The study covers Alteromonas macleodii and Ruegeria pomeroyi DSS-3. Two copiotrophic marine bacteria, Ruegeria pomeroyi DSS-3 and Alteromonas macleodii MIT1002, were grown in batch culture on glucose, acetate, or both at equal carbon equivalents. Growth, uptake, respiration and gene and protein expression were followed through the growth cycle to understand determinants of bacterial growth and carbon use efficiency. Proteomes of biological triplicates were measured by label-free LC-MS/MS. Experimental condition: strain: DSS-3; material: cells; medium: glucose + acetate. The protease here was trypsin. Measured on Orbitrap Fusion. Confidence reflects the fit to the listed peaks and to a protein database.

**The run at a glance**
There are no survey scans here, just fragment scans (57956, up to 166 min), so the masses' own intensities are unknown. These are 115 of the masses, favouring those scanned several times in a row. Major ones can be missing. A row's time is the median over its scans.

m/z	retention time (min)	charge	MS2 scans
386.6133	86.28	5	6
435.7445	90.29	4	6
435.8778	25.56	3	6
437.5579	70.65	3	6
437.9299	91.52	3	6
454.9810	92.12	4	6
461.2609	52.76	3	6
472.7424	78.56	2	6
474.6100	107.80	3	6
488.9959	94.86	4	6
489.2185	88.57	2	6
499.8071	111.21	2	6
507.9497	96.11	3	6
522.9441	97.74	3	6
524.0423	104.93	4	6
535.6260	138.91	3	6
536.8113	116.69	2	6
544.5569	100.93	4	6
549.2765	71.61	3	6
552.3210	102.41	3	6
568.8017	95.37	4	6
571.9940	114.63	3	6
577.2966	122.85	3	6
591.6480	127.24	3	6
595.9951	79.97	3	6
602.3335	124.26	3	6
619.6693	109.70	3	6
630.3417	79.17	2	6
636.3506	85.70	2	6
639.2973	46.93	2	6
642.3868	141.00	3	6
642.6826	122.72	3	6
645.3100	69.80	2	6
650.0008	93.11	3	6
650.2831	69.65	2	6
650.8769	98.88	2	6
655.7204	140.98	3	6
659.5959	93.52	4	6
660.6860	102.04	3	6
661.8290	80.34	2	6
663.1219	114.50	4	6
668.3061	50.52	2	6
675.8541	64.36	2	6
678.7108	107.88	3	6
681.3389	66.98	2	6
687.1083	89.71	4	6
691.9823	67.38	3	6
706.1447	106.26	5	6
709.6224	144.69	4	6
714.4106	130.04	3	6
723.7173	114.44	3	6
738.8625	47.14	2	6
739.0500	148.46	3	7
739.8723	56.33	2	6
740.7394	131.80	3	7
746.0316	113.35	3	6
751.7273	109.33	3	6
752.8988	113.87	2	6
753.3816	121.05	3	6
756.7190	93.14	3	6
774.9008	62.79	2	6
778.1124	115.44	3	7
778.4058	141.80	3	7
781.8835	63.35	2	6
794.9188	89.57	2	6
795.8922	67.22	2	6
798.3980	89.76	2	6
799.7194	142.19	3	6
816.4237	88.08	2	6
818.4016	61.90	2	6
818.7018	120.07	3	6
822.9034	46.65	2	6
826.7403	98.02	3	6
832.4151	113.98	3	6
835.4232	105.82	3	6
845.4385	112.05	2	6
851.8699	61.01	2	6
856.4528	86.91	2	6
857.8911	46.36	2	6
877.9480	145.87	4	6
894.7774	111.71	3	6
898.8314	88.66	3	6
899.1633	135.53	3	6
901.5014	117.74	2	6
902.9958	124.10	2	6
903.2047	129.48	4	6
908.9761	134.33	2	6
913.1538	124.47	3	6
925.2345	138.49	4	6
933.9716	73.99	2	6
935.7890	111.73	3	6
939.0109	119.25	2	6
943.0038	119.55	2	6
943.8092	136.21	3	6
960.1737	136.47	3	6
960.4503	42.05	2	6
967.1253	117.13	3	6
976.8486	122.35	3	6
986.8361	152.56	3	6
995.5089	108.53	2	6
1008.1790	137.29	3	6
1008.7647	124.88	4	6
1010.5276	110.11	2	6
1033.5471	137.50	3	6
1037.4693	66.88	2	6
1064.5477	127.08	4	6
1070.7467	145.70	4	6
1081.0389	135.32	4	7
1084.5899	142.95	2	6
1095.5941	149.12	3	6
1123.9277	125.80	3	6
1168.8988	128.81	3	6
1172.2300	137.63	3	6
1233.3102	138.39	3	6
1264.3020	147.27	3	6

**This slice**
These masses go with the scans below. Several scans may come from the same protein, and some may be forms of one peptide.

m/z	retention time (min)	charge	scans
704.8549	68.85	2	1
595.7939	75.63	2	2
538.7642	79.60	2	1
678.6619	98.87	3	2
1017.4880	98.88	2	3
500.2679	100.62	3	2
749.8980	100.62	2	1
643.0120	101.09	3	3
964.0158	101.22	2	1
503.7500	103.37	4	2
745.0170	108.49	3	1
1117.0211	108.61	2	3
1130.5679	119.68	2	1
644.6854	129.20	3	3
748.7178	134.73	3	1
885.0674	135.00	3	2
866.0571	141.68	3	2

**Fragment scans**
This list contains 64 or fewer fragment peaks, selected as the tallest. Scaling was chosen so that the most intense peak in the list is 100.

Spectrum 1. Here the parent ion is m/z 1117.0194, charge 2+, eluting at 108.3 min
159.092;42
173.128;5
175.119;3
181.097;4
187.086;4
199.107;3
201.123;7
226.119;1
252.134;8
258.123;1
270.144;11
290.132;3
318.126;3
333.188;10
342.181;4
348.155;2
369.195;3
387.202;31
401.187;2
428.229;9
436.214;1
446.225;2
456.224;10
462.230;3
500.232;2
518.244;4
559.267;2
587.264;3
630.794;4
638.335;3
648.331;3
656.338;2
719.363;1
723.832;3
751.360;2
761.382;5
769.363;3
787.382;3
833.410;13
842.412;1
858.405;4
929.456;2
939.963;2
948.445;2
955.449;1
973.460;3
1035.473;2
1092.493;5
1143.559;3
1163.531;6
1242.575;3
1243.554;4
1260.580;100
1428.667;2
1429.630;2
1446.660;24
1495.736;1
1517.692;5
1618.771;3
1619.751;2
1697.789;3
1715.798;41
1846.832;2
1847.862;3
Assigned peaks: 159.092 is immonium W, 173.128 is a2, 175.119 is y1, 181.097 is int PT-H2O, 199.107 is int PT, 201.123 is b2, 226.119 is int PAG, 252.134 is int PTA-H2O, 258.123 is int AW, 270.144 is int PTA, 290.132 is int WM-CO, 318.126 is int WM, 333.188 is y3, 369.195 is b3-H2O, 387.202 is b3, 401.187 is int MPTA, 456.224 is int PTAW, 462.230 is y4, 500.232 is b4-H2O, 518.244 is b4, 630.794 is y13 2+, 648.331 is y6, 719.363 is y7, 723.832 is y14 2+, 769.363 is b7-H2O, 787.382 is b7, 833.410 is y8, 858.405 is y17 2+, 948.445 is y9, 955.449 is b8-H2O, 973.460 is b8, 1035.473 is y10, 1092.493 is y11, 1163.531 is y12, 1242.575 is y13-H2O, 1243.554 is y13-NH3, 1260.580 is y13, 1429.630 is y14-NH3, 1446.660 is y14, 1517.692 is y15, 1697.789 is y17-H2O, 1715.798 is y17, 1846.832 is y18
Likeliest peptide: SIWMPTAWPAGSDNASVEGTR
Posterior probability: 0.99

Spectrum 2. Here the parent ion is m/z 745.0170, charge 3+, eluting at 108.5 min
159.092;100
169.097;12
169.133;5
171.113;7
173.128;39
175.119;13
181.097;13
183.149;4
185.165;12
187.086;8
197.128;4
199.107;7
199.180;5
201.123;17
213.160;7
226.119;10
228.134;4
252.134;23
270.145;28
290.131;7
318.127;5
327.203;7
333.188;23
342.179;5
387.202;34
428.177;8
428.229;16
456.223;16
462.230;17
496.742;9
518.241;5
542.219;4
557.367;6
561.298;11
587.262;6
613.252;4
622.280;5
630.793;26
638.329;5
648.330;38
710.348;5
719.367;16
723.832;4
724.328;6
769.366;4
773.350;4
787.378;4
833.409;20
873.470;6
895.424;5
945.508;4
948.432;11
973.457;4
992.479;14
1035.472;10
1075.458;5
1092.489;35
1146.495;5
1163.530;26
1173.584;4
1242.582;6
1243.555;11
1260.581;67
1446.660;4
Same neutral mass as scan 1, in a different charge state and at about the same time. Shared peaks include that scan's y9, y10, y11, y12, y13, y13 2+, y14 and y14 2+.
Assigned peaks: 159.092 is immonium W, 169.097 is int PA, 171.113 is int PT-CO, 173.128 is a2, 175.119 is y1, 181.097 is int PT-H2O, 199.107 is int PT, 201.123 is b2, 226.119 is int PAG, 252.134 is int PTA-H2O, 270.145 is int PTA, 290.131 is int WM-CO, 318.127 is int WM, 333.188 is y3, 387.202 is b3, 428.177 is int PAGSD, 456.223 is int PTAW, 462.230 is y4, 518.241 is b4, 542.219 is int PAGSDN, 561.298 is y5, 622.280 is y13-NH3 2+, 630.793 is y13 2+, 648.330 is y6, 719.367 is y7, 723.832 is y14 2+, 724.328 is y14 2+ M+1, 769.366 is b7-H2O, 787.378 is b7, 833.409 is y8, 948.432 is y9, 973.457 is b8, 1035.472 is y10, 1075.458 is y11-NH3, 1092.489 is y11, 1146.495 is y12-NH3, 1163.530 is y12, 1243.555 is y13-NH3, 1260.581 is y13, 1446.660 is y14
Likeliest peptide: SIWMPTAWPAGSDNASVEGTR
Posterior probability: 0.99

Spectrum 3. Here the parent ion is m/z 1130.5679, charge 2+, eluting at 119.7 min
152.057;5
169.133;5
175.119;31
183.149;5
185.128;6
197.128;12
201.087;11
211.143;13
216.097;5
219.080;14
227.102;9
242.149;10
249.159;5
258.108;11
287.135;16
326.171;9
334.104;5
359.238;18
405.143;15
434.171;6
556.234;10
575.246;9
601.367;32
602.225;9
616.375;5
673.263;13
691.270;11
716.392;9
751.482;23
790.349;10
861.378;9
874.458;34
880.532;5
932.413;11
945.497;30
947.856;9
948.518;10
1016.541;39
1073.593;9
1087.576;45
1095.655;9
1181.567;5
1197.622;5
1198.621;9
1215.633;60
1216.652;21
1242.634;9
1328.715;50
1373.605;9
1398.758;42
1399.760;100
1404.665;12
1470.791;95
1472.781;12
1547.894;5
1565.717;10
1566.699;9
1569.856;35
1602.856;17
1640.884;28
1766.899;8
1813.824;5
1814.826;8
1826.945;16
Assigned peaks: 175.119 is y1, 185.128 is int AL, 201.087 is int EA, 216.097 is b2, 219.080 is int AM(+15.99), 242.149 is int LQ, 258.108 is int GEA, 287.135 is b3, 334.104 is int M(+15.99)GE, 359.238 is y3, 405.143 is int AM(+15.99)GE, 434.171 is b4, 556.234 is b6-CH4SO, 601.367 is y5, 602.225 is b6-H2O, 673.263 is b7-H2O, 691.270 is b7, 716.392 is y6, 790.349 is b8, 861.378 is b9, 874.458 is y8, 932.413 is b10, 945.497 is y9, 1016.541 is y10, 1087.576 is y11, 1197.622 is y12-H2O, 1198.621 is y12-NH3, 1215.633 is y12, 1328.715 is y13, 1399.760 is y14, 1470.791 is y15, 1569.856 is y16, 1640.884 is y17, 1826.945 is y19
Likeliest peptide: SQAM(+15.99)GEAVAALQAAAGTDLEALR
Posterior probability: 0.99

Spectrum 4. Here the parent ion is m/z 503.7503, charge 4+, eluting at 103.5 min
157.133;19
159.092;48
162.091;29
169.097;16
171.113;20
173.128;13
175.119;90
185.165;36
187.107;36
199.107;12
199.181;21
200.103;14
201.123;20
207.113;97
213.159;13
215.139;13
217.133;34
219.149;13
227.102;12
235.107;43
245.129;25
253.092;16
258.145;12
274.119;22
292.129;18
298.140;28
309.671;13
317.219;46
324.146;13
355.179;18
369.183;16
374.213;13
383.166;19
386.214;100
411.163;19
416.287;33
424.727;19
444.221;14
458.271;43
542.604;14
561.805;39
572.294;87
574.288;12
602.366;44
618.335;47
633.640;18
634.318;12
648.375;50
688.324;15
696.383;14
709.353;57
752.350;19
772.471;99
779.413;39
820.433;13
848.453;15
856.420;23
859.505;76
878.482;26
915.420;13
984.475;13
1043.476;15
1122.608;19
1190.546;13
Assigned peaks: 159.092 is immonium W, 171.113 is b2, 175.119 is y1, 355.179 is y5 2+, 386.214 is y3, 411.163 is int GTDH, 542.604 is y12 3+, 572.294 is y4, 633.640 is y15 3+, 688.324 is y10 2+, 709.353 is y5, 752.350 is b7, 856.420 is y6, 984.475 is y7
Likeliest peptide: LGTDHIDLYQFHWPNR
Posterior probability: 0.99
Another precursor seems to contribute: FSGLWVGLK [z=2] - 235.107 is b2, 292.129 is b3, 317.219 is y3, 416.287 is y4, 602.366 is y5, 772.471 is y7, 859.505 is y8

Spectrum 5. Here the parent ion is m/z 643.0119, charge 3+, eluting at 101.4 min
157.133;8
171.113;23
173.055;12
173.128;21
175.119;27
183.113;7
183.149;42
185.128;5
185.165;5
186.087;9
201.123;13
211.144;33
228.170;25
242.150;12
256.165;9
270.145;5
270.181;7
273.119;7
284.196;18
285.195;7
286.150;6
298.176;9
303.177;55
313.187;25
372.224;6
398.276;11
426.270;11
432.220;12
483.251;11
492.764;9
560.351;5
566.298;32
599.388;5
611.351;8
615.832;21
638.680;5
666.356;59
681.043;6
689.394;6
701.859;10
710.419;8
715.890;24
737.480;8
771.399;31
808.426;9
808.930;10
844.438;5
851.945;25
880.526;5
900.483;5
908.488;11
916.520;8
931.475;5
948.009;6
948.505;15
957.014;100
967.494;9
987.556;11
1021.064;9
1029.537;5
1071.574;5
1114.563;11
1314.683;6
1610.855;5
Assigned peaks: 173.055 is b2, 175.119 is y1, 560.351 is y5, 689.394 is y6, 916.520 is y9, 987.556 is y10
Likeliest peptide: DGAPISGQTIAGAVEGSLKR
Posterior probability: 0.90

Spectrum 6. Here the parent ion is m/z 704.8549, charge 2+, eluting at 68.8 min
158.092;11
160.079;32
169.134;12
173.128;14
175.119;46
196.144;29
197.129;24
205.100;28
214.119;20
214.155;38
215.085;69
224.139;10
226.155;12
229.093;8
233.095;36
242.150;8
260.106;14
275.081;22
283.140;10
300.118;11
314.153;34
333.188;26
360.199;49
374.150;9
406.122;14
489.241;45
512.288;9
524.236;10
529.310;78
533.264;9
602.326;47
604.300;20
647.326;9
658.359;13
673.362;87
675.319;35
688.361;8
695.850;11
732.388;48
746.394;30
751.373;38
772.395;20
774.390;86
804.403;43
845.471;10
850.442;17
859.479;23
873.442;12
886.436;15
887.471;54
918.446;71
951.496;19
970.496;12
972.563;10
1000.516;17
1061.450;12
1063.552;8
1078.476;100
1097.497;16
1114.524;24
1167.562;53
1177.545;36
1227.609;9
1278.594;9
Assigned peaks: 158.092 is y1-NH3, 175.119 is y1, 214.155 is a2, 224.139 is b2-H2O, 242.150 is b2, 533.264 is y4, 604.300 is y5, 695.850 is precursor-H2O 2+, 751.373 is y6, 850.442 is y7, 951.496 is y8, 1167.562 is y10
Likeliest peptide: QISETVFAQTER
Posterior probability: 0.99
Another precursor seems to contribute: MTVC(+57.02)NMAIEGGAR [z=2] - 233.095 is b2, 360.199 is y4, 489.241 is y5, 602.326 is y6, 673.362 is y7, 804.403 is y8, 918.446 is y9, 1078.476 is y10, 1177.545 is y11, 1278.594 is y12

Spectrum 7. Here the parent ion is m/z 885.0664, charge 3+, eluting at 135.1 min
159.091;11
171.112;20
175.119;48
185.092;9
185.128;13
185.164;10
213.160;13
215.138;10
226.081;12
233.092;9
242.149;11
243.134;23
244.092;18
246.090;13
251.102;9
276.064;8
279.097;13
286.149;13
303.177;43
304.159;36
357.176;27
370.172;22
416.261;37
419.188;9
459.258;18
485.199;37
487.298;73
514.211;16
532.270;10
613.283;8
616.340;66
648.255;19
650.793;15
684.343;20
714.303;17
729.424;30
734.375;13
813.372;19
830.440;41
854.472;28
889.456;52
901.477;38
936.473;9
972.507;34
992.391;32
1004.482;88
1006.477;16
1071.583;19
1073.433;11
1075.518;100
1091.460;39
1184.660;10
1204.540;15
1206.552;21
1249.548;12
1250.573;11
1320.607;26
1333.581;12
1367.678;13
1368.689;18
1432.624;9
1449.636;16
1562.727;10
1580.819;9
Assigned peaks: 175.119 is y1, 185.092 is int PS, 185.128 is int AL, 185.164 is int VL-CO, 213.160 is int VL, 215.138 is int LE-CO, 243.134 is int LE, 244.092 is int QD, 246.090 is int NM, 251.102 is a2, 276.064 is int DC(+57.02), 279.097 is b2, 286.149 is y2-NH3, 303.177 is y2, 370.172 is int PSGQ, 416.261 is y3, 485.199 is int PSGQD, 487.298 is y4, 616.340 is y5, 648.255 is b6, 729.424 is y6, 889.456 is y7, 992.391 is b10, 1004.482 is y8, 1075.518 is y9, 1091.460 is b11, 1204.540 is b12, 1206.552 is y10, 1320.607 is y11, 1333.581 is b13, 1432.624 is y12-NH3, 1449.636 is y12, 1562.727 is y13
Likeliest peptide: YDPSGQDTGAVLENMADC(+57.02)LEALQR
Posterior probability: 0.99
Another precursor seems to contribute: VAADDILRPGTEEVLVAAGQLIDER [z=3] - 171.112 is b2, 242.149 is b3, 304.159 is y2, 357.176 is b4, 419.188 is y3, 532.270 is y4, 830.440 is y7, 854.472 is b8, 901.477 is y8, 972.507 is y9, 1071.583 is y10, 1184.660 is y11, 1367.678 is b13

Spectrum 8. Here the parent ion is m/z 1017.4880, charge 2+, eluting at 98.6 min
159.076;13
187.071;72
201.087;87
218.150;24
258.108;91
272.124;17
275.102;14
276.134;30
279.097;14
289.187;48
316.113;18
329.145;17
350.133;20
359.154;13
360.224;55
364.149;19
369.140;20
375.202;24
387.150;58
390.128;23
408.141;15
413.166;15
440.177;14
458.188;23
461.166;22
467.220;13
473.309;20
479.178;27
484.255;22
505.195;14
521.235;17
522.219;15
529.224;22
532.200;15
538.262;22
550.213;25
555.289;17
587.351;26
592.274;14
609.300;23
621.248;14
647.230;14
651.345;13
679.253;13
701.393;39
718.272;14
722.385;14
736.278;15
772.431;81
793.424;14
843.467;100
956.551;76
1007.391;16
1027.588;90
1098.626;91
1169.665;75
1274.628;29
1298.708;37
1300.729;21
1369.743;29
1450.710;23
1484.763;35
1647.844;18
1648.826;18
Assigned peaks: 159.076 is a2, 187.071 is b2, 201.087 is int EA, 218.150 is y2, 258.108 is b3, 272.124 is int AEA, 279.097 is int YD, 289.187 is y3, 316.113 is int DAE, 350.133 is int YDA, 359.154 is a4, 360.224 is y4, 364.149 is int AEY, 369.140 is b4-H2O, 387.150 is b4, 390.128 is int EYD-H2O, 408.141 is int EYD, 473.309 is y5, 479.178 is int AEYD, 522.219 is a5, 532.200 is b5-H2O, 550.213 is b5, 587.351 is y6, 647.230 is b6-H2O, 701.393 is y7, 718.272 is b7-H2O, 736.278 is b7, 772.431 is y8, 843.467 is y9, 956.551 is y10, 1007.391 is b10, 1027.588 is y11, 1098.626 is y12, 1169.665 is y13, 1298.708 is y14, 1369.743 is y15, 1484.763 is y16, 1647.844 is y17
Likeliest peptide: GEAEYDAEAAALAANNLAAAK
Posterior probability: 0.99

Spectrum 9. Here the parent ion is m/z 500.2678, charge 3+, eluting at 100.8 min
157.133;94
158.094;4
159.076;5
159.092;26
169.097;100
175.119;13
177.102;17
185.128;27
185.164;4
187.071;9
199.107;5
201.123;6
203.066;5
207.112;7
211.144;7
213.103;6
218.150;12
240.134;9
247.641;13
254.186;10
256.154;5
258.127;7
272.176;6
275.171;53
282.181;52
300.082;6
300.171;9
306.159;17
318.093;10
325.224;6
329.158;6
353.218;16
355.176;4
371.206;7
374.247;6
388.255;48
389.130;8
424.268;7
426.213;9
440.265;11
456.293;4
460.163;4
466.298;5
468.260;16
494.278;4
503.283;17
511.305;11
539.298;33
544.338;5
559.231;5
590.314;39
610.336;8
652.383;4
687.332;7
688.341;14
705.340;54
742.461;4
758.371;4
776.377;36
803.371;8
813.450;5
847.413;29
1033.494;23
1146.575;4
Assigned peaks: 157.133 is a2, 159.076 is int AD-CO, 159.092 is immonium W, 169.097 is int PA, 185.128 is b2, 187.071 is int AD, 201.123 is y2-NH3, 203.066 is int DS, 211.144 is int LP, 218.150 is y2, 254.186 is a3, 272.176 is int IW-CO, 275.171 is y3, 282.181 is b3, 300.082 is int DSD-H2O, 300.171 is int IW, 318.093 is int DSD, 325.224 is a4, 329.158 is int WAA, 353.218 is b4, 371.206 is int AIW, 388.255 is y4, 389.130 is int ADSD, 466.298 is b5, 468.260 is int PAIW, 503.283 is y5, 539.298 is int PAIWA, 590.314 is y6, 610.336 is int PAIWAA, 652.383 is b6, 687.332 is y7-H2O, 705.340 is y7, 758.371 is y8-H2O, 776.377 is y8, 847.413 is y9, 1033.494 is y10, 1146.575 is y11
Likeliest peptide: ALPAIWAADSDIGAK
Posterior probability: 0.99

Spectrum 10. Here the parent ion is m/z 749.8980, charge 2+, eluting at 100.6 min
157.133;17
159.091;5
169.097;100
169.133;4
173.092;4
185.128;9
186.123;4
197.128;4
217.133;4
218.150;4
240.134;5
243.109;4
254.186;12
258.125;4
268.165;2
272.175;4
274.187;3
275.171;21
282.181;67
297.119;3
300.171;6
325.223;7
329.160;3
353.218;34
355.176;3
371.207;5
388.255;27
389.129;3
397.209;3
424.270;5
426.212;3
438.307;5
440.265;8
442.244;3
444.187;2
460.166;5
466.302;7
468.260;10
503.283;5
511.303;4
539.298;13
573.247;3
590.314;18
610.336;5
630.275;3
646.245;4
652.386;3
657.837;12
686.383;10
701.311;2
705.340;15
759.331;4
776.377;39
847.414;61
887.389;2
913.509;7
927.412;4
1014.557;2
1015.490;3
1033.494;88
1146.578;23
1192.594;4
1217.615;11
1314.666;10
The same neutral mass as scan 9, at another charge and at about the same time. The peaks in common include scan 9's y4, y5, y6, y7, y8, y9, y10 and y11.
Assigned peaks: 157.133 is a2, 159.091 is immonium W, 169.097 is int PA, 185.128 is b2, 218.150 is y2, 254.186 is a3, 258.125 is int WA, 272.175 is int IW-CO, 275.171 is y3, 282.181 is b3, 300.171 is int IW, 325.223 is a4, 329.160 is int WAA, 353.218 is b4, 371.207 is int AIW, 388.255 is y4, 389.129 is int ADSD, 438.307 is a5, 442.244 is int AIWA, 444.187 is int WAAD, 466.302 is b5, 468.260 is int PAIW, 503.283 is y5, 539.298 is int PAIWA, 590.314 is y6, 610.336 is int PAIWAA, 652.386 is b6, 657.837 is y13 2+, 705.340 is y7, 776.377 is y8, 847.414 is y9, 1015.490 is y10-H2O, 1033.494 is y10, 1146.578 is y11, 1217.615 is y12, 1314.666 is y13
Likeliest peptide: ALPAIWAADSDIGAK
Posterior probability: 0.99

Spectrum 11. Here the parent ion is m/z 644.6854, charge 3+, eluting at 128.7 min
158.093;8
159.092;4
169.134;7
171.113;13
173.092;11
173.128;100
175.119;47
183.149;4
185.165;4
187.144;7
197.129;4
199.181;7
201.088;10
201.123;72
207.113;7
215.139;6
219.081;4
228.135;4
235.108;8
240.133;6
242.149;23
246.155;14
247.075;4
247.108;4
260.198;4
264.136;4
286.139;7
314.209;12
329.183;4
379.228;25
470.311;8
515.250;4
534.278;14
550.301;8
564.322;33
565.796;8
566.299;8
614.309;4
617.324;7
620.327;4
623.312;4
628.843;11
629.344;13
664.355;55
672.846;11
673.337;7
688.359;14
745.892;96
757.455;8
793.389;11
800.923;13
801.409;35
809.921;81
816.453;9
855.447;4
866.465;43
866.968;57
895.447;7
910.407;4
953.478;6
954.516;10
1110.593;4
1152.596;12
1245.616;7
Assigned peaks: 158.093 is y1-NH3, 169.134 is int PV-CO, 173.092 is int AE-CO, 173.128 is a2, 175.119 is y1, 197.129 is int PV, 201.088 is int AE, 201.123 is b2, 207.113 is int YA-CO, 235.108 is int YA, 242.149 is int IQ, 286.139 is int EGV, 314.209 is b3, 379.228 is y6 2+, 470.311 is y4, 564.322 is y10 2+, 620.327 is y11-NH3 2+, 628.843 is y11 2+, 629.344 is y11 2+ M+1, 664.355 is y12 2+, 745.892 is y13 2+, 757.455 is y6, 800.923 is y14-H2O 2+, 801.409 is y14-NH3 2+, 809.921 is y14 2+, 855.447 is y7-NH3, 866.465 is y15 2+, 866.968 is y15 2+ M+1, 954.516 is y8-NH3
Likeliest peptide: SLIQYAEGVVDRMPVVR
Posterior probability: 0.99

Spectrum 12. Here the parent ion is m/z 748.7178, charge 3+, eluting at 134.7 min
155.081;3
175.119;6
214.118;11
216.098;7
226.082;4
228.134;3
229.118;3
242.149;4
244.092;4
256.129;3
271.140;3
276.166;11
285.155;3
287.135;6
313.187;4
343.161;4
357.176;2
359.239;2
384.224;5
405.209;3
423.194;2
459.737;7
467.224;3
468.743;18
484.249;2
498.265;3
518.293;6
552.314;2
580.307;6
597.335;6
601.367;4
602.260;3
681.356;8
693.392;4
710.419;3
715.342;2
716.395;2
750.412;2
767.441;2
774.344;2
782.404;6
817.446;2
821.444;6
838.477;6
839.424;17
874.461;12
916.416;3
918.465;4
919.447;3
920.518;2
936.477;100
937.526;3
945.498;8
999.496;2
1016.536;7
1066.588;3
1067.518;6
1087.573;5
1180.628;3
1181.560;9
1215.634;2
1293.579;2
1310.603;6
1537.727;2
Compared with scan 3, this peptide measures about 15.99 Da lighter. Shared peaks include scan 3's y3, y5, y6, y8, y9, y10, y11 and y12. Moved by the same mass: that scan's b8 to 774.344, b10 to 916.416.
Assigned peaks: 175.119 is y1, 216.098 is b2, 287.135 is b3, 359.239 is y3, 601.367 is y5, 716.395 is y6, 774.344 is b8, 817.446 is y7, 874.461 is y8, 916.416 is b10, 945.498 is y9, 1016.536 is y10, 1087.573 is y11, 1215.634 is y12
Likeliest peptide: SQAMGEAVAALQAAAGTDLEALR
Posterior probability: 0.99

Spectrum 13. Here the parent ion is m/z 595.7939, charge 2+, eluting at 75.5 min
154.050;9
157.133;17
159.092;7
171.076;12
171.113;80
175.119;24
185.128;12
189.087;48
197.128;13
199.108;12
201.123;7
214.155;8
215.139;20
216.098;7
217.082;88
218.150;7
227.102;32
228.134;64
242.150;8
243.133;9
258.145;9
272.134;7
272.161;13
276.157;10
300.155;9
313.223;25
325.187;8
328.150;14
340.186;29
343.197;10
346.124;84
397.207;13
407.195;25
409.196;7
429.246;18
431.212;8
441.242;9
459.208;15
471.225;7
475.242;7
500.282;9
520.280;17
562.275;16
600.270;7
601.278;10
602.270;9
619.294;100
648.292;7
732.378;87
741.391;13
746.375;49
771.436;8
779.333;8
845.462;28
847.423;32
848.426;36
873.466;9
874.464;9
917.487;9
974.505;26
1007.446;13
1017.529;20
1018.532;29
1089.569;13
Assigned peaks: 159.092 is immonium W, 175.119 is y1, 189.087 is a2, 215.139 is int EI-CO, 217.082 is b2, 243.133 is int EI, 258.145 is int IGS, 272.134 is y2-NH3, 346.124 is b3, 431.212 is a4, 459.208 is b4, 475.242 is y3, 562.275 is y4, 601.278 is y5-H2O, 602.270 is y5-NH3, 619.294 is y5, 732.378 is y6, 845.462 is y7, 974.505 is y8
Likeliest peptide: SEEIIGSWNR
Posterior probability: 0.99
Another precursor seems to contribute: VAGITPEIMEK [z=2] - 171.113 is b2, 228.134 is b3, 276.157 is y2, 407.195 is y3, 520.280 is y4, 746.375 is y6, 847.423 is y7, 1017.529 is y9

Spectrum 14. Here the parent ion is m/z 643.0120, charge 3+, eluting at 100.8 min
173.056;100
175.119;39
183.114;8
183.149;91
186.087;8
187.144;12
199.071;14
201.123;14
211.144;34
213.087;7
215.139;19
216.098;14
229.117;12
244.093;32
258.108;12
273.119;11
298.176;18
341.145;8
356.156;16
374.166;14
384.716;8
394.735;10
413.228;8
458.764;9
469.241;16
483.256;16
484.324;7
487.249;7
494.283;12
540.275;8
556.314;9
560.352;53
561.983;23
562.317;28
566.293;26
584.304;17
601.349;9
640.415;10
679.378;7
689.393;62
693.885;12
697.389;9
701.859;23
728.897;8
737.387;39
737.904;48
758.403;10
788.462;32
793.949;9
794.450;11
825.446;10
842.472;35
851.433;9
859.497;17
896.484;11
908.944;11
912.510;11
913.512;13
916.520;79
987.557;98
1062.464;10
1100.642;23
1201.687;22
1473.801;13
Same precursor as scan 5. Recurring here: that scan's b2, y1, y5, y6, y9 and y10.
Assigned peaks: 173.056 is b2, 175.119 is y1, 183.114 is int IS-H2O, 183.149 is int PI-CO, 186.087 is int GQ, 187.144 is int TI-CO, 201.123 is int IS, 211.144 is int PI, 215.139 is int TI, 216.098 is a3, 229.117 is int VE, 244.093 is b3, 273.119 is int SGQ, 298.176 is int PIS, 341.145 is b4, 374.166 is int SGQT, 394.735 is y7 2+, 458.764 is y9 2+, 483.256 is int PISGQ, 494.283 is y10 2+, 560.352 is y5, 561.983 is y17 3+, 562.317 is y17 3+ M+1, 584.304 is int PISGQT, 601.349 is y12 2+, 689.393 is y6, 693.885 is y14 2+, 728.897 is y15-NH3 2+, 788.462 is y7, 793.949 is y16 2+, 794.450 is y16 2+ M+1, 842.472 is y17 2+, 859.497 is y8, 916.520 is y9, 987.557 is y10, 1100.642 is y11, 1201.687 is y12, 1473.801 is y15
Likeliest peptide: DGAPISGQTIAGAVEGSLKR
Posterior probability: 0.99

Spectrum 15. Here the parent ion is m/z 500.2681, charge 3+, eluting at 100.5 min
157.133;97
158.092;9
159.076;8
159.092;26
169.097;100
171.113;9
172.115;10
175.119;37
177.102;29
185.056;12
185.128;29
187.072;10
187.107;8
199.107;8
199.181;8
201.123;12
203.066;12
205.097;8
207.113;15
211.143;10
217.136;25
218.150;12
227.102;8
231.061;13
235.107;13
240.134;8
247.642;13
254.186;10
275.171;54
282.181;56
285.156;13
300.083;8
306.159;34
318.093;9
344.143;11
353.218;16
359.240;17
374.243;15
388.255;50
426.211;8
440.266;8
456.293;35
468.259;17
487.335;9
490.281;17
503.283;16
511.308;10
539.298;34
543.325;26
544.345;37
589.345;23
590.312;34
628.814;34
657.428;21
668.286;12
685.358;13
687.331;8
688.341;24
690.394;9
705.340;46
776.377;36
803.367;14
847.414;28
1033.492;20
The same precursor as scan 9 and at about the same time. The peaks in common include that scan's y3, y4, y5, y6, y7, y8, y9 and y10.
Assigned peaks: 157.133 is a2, 159.092 is immonium W, 185.128 is b2, 201.123 is y2-NH3, 218.150 is y2, 254.186 is a3, 275.171 is y3, 282.181 is b3, 300.083 is int DSD-H2O, 318.093 is int DSD, 353.218 is b4, 388.255 is y4, 468.259 is int PAIW, 503.283 is y5, 539.298 is int PAIWA, 590.312 is y6, 687.331 is y7-H2O, 705.340 is y7, 776.377 is y8, 847.414 is y9, 1033.492 is y10
Likeliest peptide: ALPAIWAADSDIGAK
Posterior probability: 0.99

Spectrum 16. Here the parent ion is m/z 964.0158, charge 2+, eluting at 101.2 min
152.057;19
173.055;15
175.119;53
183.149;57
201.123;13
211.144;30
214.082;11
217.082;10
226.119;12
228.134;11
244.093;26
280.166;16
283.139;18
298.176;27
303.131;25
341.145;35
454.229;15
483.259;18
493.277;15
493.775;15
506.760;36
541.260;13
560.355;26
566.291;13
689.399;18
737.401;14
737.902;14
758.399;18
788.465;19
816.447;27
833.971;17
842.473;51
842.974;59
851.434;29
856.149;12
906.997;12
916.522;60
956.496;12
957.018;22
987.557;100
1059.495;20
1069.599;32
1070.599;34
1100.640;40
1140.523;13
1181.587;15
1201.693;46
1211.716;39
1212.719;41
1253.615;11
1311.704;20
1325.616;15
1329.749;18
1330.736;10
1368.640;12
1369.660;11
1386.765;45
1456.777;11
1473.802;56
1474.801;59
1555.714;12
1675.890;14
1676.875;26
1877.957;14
The same neutral mass as scan 14, at another charge and at about the same time. Shared peaks include that scan's y6, y7, y9, y10, y11, y12, y15 and y17 2+.
Assigned peaks: 173.055 is b2, 175.119 is y1, 183.149 is int PI-CO, 201.123 is int IS, 211.144 is int PI, 226.119 is int GAP, 228.134 is int GAV, 244.093 is b3, 280.166 is int PIS-H2O, 298.176 is int PIS, 341.145 is b4, 454.229 is b5, 483.259 is int PISGQ, 541.260 is b6, 560.355 is y5, 689.399 is y6, 737.401 is y15 2+, 737.902 is y15 2+ M+1, 788.465 is y7, 842.473 is y17 2+, 842.974 is y17 2+ M+1, 916.522 is y9, 987.557 is y10, 1100.640 is y11, 1201.693 is y12, 1329.749 is y13, 1386.765 is y14, 1456.777 is y15-NH3, 1473.802 is y15, 1474.801 is y15 M+1
Likeliest peptide: DGAPISGQTIAGAVEGSLKR
Posterior probability: 0.99

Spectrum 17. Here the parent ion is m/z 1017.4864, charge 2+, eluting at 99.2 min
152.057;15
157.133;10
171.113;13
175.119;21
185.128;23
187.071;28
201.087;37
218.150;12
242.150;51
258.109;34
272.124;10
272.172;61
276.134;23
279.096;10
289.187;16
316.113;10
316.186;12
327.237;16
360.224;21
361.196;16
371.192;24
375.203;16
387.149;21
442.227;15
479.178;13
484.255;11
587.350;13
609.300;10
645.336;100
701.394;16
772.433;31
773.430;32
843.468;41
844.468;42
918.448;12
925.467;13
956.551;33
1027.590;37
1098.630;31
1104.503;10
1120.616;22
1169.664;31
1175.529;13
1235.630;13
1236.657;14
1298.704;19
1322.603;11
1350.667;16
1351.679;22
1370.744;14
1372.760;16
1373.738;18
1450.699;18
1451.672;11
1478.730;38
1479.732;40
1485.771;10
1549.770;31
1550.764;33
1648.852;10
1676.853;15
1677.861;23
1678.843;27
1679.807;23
Same precursor as scan 8. Shared peaks include that scan's y7, y8, y9, y10, y11, y12, y13 and y14.
Assigned peaks: 187.071 is b2, 218.150 is y2, 258.109 is b3, 272.124 is int AEA, 289.187 is y3, 316.113 is int DAE, 360.224 is y4, 387.149 is b4, 479.178 is int AEYD, 587.350 is y6, 701.394 is y7, 772.433 is y8, 843.468 is y9, 956.551 is y10, 1027.590 is y11, 1098.630 is y12, 1169.664 is y13, 1298.704 is y14
Likeliest peptide: GEAEYDAEAAALAANNLAAAK
Posterior probability: 0.90
Another precursor seems to contribute: IAGLEAGADDYLAKPFEPR [z=2] - 175.119 is y1, 185.128 is b2, 242.150 is b3, 272.172 is y2, 645.336 is y5, 773.430 is y6, 844.468 is y7, 1120.616 is y9, 1350.667 is y11, 1478.730 is y13, 1549.770 is y14

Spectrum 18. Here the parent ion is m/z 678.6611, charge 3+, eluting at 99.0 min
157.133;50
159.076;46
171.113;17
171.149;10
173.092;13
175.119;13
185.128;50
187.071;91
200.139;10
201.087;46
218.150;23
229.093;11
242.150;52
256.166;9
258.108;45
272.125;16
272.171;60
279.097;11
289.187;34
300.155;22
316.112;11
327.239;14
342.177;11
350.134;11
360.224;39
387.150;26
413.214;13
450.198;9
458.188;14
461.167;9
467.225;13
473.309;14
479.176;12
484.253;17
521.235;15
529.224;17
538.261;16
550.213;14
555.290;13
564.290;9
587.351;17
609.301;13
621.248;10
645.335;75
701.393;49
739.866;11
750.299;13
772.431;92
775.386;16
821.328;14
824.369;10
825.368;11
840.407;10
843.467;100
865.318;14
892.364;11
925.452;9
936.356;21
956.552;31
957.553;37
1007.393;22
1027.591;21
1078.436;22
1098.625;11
Same neutral mass as scan 8, in a different charge state and at about the same time. The peaks in common include that scan's y5, y6, y7, y8, y9, y10, y11 and y12.
Assigned peaks: 157.133 is int AL-CO, 159.076 is a2, 173.092 is int EA-CO, 185.128 is int AL, 187.071 is b2, 200.139 is y2-H2O, 201.087 is int EA, 218.150 is y2, 229.093 is int NN, 256.166 is int AAL, 258.108 is b3, 272.125 is int AEA, 279.097 is int YD, 289.187 is y3, 316.112 is int DAE, 342.177 is int NNL, 350.134 is int YDA, 360.224 is y4, 387.150 is b4, 413.214 is int ANNL, 473.309 is y5, 479.176 is int AEYD, 550.213 is b5, 587.351 is y6, 701.393 is y7, 772.431 is y8, 843.467 is y9, 865.318 is b8, 936.356 is b9, 956.552 is y10, 957.553 is y10 M+1, 1007.393 is b10, 1027.591 is y11, 1078.436 is b11, 1098.625 is y12
Likeliest peptide: GEAEYDAEAAALAANNLAAAK
Posterior probability: 0.99

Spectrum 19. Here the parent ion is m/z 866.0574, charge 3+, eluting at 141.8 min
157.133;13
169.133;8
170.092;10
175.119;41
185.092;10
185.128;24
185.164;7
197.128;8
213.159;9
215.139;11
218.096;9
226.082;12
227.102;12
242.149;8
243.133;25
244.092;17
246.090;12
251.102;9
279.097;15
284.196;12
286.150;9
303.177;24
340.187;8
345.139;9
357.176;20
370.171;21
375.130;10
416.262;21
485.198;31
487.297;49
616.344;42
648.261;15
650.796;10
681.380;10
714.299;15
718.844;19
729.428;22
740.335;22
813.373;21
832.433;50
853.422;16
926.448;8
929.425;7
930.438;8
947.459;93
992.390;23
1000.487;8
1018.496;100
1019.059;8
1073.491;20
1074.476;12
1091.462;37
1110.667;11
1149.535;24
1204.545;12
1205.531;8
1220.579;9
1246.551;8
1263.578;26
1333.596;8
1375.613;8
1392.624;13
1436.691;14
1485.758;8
Against scan 7, the neutral mass is about 57.03 Da lighter. Shared peaks include that scan's b12, b13, y1, y2, y3, y4, y5 and y6. Shifted by that mass: scan 7's y7 to 832.433, y8 to 947.459, y9 to 1018.496, y10 to 1149.535, y11 to 1263.578.
Assigned peaks: 157.133 is int AL-CO, 175.119 is y1, 185.092 is int PS, 185.128 is int AL, 185.164 is int VL-CO, 213.159 is int VL, 215.139 is int LE-CO, 218.096 is int NM-CO, 242.149 is int LQ, 243.133 is int LE, 244.092 is int QD, 246.090 is int NM, 251.102 is a2, 279.097 is b2, 284.196 is int AVL, 286.150 is y2-NH3, 303.177 is y2, 345.139 is int QDT, 357.176 is int LEN, 370.171 is int PSGQ, 375.130 is int ENM, 416.262 is y3, 485.198 is int PSGQD, 487.297 is y4, 616.344 is y5, 648.261 is b6, 729.428 is y6, 832.433 is y7, 930.438 is y8-NH3, 947.459 is y8, 992.390 is b10, 1000.487 is y9-H2O, 1018.496 is y9, 1091.462 is b11, 1149.535 is y10, 1204.545 is b12, 1246.551 is y11-NH3, 1263.578 is y11, 1333.596 is b13, 1392.624 is y12
Likeliest peptide: YDPSGQDTGAVLENMADCLEALQR
Posterior probability: 0.99

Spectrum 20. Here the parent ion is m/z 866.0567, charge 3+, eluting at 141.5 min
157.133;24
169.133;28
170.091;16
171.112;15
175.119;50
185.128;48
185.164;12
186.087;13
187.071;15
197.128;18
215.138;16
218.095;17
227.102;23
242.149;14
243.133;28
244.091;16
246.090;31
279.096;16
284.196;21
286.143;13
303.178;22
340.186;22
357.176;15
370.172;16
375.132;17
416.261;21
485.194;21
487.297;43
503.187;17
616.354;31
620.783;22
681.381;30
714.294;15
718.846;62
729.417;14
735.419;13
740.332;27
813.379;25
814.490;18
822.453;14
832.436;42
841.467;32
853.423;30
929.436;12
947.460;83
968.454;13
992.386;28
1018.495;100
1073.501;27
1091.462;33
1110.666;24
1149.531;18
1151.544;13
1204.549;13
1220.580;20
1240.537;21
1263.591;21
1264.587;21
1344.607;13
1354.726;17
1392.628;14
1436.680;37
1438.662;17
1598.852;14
Same precursor as scan 19 and at about the same time. Recurring here: that scan's y4, y6, y7, y8, y9, y10, y11 and y12.
Assigned peaks: 175.119 is y1, 279.096 is b2, 284.196 is int AVL, 303.178 is y2, 357.176 is int LEN, 370.172 is int PSGQ, 375.132 is int ENM, 416.261 is y3, 485.194 is int PSGQD, 487.297 is y4, 729.417 is y6, 832.436 is y7, 929.436 is y8-H2O, 947.460 is y8, 992.386 is b10, 1018.495 is y9, 1091.462 is b11, 1149.531 is y10, 1204.549 is b12, 1263.591 is y11, 1264.587 is y11 M+1, 1392.628 is y12
Likeliest peptide: YDPSGQDTGAVLENMADCLEALQR
Posterior probability: 0.99

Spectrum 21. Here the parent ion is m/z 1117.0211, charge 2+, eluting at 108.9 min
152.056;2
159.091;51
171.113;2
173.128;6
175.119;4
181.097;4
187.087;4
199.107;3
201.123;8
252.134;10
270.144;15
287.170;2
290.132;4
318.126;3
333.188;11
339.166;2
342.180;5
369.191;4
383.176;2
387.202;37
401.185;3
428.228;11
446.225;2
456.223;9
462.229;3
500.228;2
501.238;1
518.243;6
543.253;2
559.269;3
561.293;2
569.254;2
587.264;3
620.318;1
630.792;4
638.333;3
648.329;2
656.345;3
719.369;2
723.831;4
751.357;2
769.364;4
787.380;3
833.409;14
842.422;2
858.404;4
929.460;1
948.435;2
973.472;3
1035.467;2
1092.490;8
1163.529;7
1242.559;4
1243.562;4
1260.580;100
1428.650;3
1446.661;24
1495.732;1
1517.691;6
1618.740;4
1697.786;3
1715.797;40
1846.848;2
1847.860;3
The same neutral mass as scan 2, at another charge and at about the same time. Recurring here: that scan's y9, y10, y11, y12, y13, y13 2+, y14 and y14 2+.
Assigned peaks: 159.091 is immonium W, 171.113 is int PT-CO, 173.128 is a2, 175.119 is y1, 181.097 is int PT-H2O, 199.107 is int PT, 201.123 is b2, 252.134 is int PTA-H2O, 270.144 is int PTA, 290.132 is int WM-CO, 318.126 is int WM, 333.188 is y3, 369.191 is b3-H2O, 387.202 is b3, 401.185 is int MPTA, 456.223 is int PTAW, 462.229 is y4, 500.228 is b4-H2O, 518.243 is b4, 561.293 is y5, 630.792 is y13 2+, 648.329 is y6, 719.369 is y7, 723.831 is y14 2+, 769.364 is b7-H2O, 787.380 is b7, 833.409 is y8, 858.404 is y17 2+, 948.435 is y9, 1035.467 is y10, 1092.490 is y11, 1163.529 is y12, 1242.559 is y13-H2O, 1243.562 is y13-NH3, 1260.580 is y13, 1428.650 is y14-H2O, 1446.661 is y14, 1517.691 is y15, 1618.740 is y16, 1697.786 is y17-H2O, 1715.797 is y17, 1846.848 is y18, 1847.860 is y18 M+1
Likeliest peptide: SIWMPTAWPAGSDNASVEGTR
Posterior probability: 0.99

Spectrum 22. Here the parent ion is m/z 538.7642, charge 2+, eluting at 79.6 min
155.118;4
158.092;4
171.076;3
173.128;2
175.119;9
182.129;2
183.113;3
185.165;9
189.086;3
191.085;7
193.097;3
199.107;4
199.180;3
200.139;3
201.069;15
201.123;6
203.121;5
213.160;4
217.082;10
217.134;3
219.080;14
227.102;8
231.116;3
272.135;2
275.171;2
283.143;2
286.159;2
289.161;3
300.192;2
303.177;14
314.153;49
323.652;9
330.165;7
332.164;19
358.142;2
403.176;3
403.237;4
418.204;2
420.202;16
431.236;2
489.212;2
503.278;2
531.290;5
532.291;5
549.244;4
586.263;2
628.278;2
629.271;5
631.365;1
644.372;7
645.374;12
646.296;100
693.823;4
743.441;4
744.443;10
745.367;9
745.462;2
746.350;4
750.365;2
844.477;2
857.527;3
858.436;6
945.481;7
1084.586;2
Assigned peaks: 158.092 is y1-NH3, 173.128 is int SL-CO, 175.119 is y1, 183.113 is int SL-H2O, 185.165 is int LV-CO, 191.085 is a2, 199.107 is int PE-CO, 201.069 is b2-H2O, 201.123 is int SL, 213.160 is int LV, 219.080 is b2, 227.102 is int PE, 272.135 is y3-NH3, 289.161 is y3, 300.192 is int SLV, 314.153 is b3-H2O, 323.652 is y6 2+, 332.164 is b3, 358.142 is int PEM, 403.176 is y4-NH3, 403.237 is a4, 420.202 is y4, 431.236 is b4, 549.244 is y5, 629.271 is y6-NH3, 646.296 is y6, 745.367 is y7, 945.481 is y9
Likeliest peptide: MSLVPEMGGR
Posterior probability: 0.99

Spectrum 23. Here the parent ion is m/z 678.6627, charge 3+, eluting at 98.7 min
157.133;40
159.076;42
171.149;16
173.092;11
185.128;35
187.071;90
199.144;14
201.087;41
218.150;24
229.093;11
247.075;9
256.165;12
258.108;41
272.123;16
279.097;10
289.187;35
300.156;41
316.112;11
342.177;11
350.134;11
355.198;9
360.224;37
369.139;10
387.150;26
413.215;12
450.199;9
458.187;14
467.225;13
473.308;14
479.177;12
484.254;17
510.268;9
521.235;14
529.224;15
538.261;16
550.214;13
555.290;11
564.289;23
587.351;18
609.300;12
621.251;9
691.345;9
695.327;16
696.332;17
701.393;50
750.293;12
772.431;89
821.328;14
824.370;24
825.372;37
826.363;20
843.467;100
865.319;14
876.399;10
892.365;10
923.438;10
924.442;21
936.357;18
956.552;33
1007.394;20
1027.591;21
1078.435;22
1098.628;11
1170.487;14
The same precursor as scan 18 and at about the same time. Shared peaks include that scan's y5, y6, y7, y8, y9, y10, y11 and y12.
Assigned peaks: 159.076 is a2, 173.092 is int EA-CO, 187.071 is b2, 201.087 is int EA, 218.150 is y2, 229.093 is int NN, 256.165 is int AAL, 258.108 is b3, 272.123 is int AEA, 279.097 is int YD, 289.187 is y3, 316.112 is int DAE, 342.177 is int NNL, 350.134 is int YDA, 360.224 is y4, 369.139 is b4-H2O, 387.150 is b4, 413.215 is int ANNL, 473.308 is y5, 479.177 is int AEYD, 550.214 is b5, 587.351 is y6, 701.393 is y7, 772.431 is y8, 843.467 is y9, 865.319 is b8, 936.357 is b9, 956.552 is y10, 1007.394 is b10, 1027.591 is y11, 1078.435 is b11, 1098.628 is y12
Likeliest peptide: GEAEYDAEAAALAANNLAAAK
Posterior probability: 0.99
Another precursor seems to contribute: ALDMVEMGAFGGR [z=2] - 185.128 is b2, 300.156 is b3, 564.289 is y6, 695.327 is y7, 824.370 is y8, 923.438 is y9

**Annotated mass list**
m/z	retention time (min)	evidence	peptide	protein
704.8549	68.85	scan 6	QISETVFAQTER	DUF502 domain-containing protein (Q5LRR3)
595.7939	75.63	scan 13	SEEIIGSWNR	Oxidoreductase, aldo/keto reductase family (Q5LTI1)
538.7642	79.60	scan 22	MSLVPEMGGR	Oxidoreductase, aldo/keto reductase family (Q5LTI1)
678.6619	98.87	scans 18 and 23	GEAEYDAEAAALAANNLAAAK	cycF
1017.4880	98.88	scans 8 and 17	GEAEYDAEAAALAANNLAAAK	cycF
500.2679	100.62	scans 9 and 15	ALPAIWAADSDIGAK	cycF
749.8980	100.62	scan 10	ALPAIWAADSDIGAK	cycF
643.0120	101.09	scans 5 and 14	DGAPISGQTIAGAVEGSLKR	Oxidoreductase, aldo/keto reductase family (Q5LTI1)
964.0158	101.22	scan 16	DGAPISGQTIAGAVEGSLKR	Oxidoreductase, aldo/keto reductase family (Q5LTI1)
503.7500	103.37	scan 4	LGTDHIDLYQFHWPNR	Oxidoreductase, aldo/keto reductase family (Q5LTI1)
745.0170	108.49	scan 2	SIWMPTAWPAGSDNASVEGTR	cycF
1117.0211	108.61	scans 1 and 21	SIWMPTAWPAGSDNASVEGTR	cycF
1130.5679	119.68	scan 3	SQAM(+15.99)GEAVAALQAAAGTDLEALR	cycF
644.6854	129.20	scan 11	SLIQYAEGVVDRMPVVR	DUF502 domain-containing protein (Q5LRR3)
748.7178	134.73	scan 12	SQAMGEAVAALQAAAGTDLEALR	cycF
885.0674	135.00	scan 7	YDPSGQDTGAVLENMADC(+57.02)LEALQR	Oxidoreductase, aldo/keto reductase family (Q5LTI1)
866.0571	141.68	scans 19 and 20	YDPSGQDTGAVLENMADCLEALQR	Oxidoreductase, aldo/keto reductase family (Q5LTI1)

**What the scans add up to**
- Scans 1, 2, 3, 8, 9, 10, 12, 15, 17, 18, 21 and 23: 4 peptides of Cytochrome c-554 (cycF, Q5LRM6). These scans cover residues 58-137 of its 158 residues.
- Scans 4, 5, 7, 13, 14, 16, 19, 20 and 22: 5 peptides of Oxidoreductase, aldo/keto reductase family (SPO1433, Q5LTI1). These scans cover residues 66-75, 100-135, 146-169 and 259-268 of its 348 residues.
- Scans 6 and 11: 2 peptides of DUF502 domain-containing protein (SPO2062, Q5LRR3). These scans cover residues 96-112 and 120-131 of its 224 residues.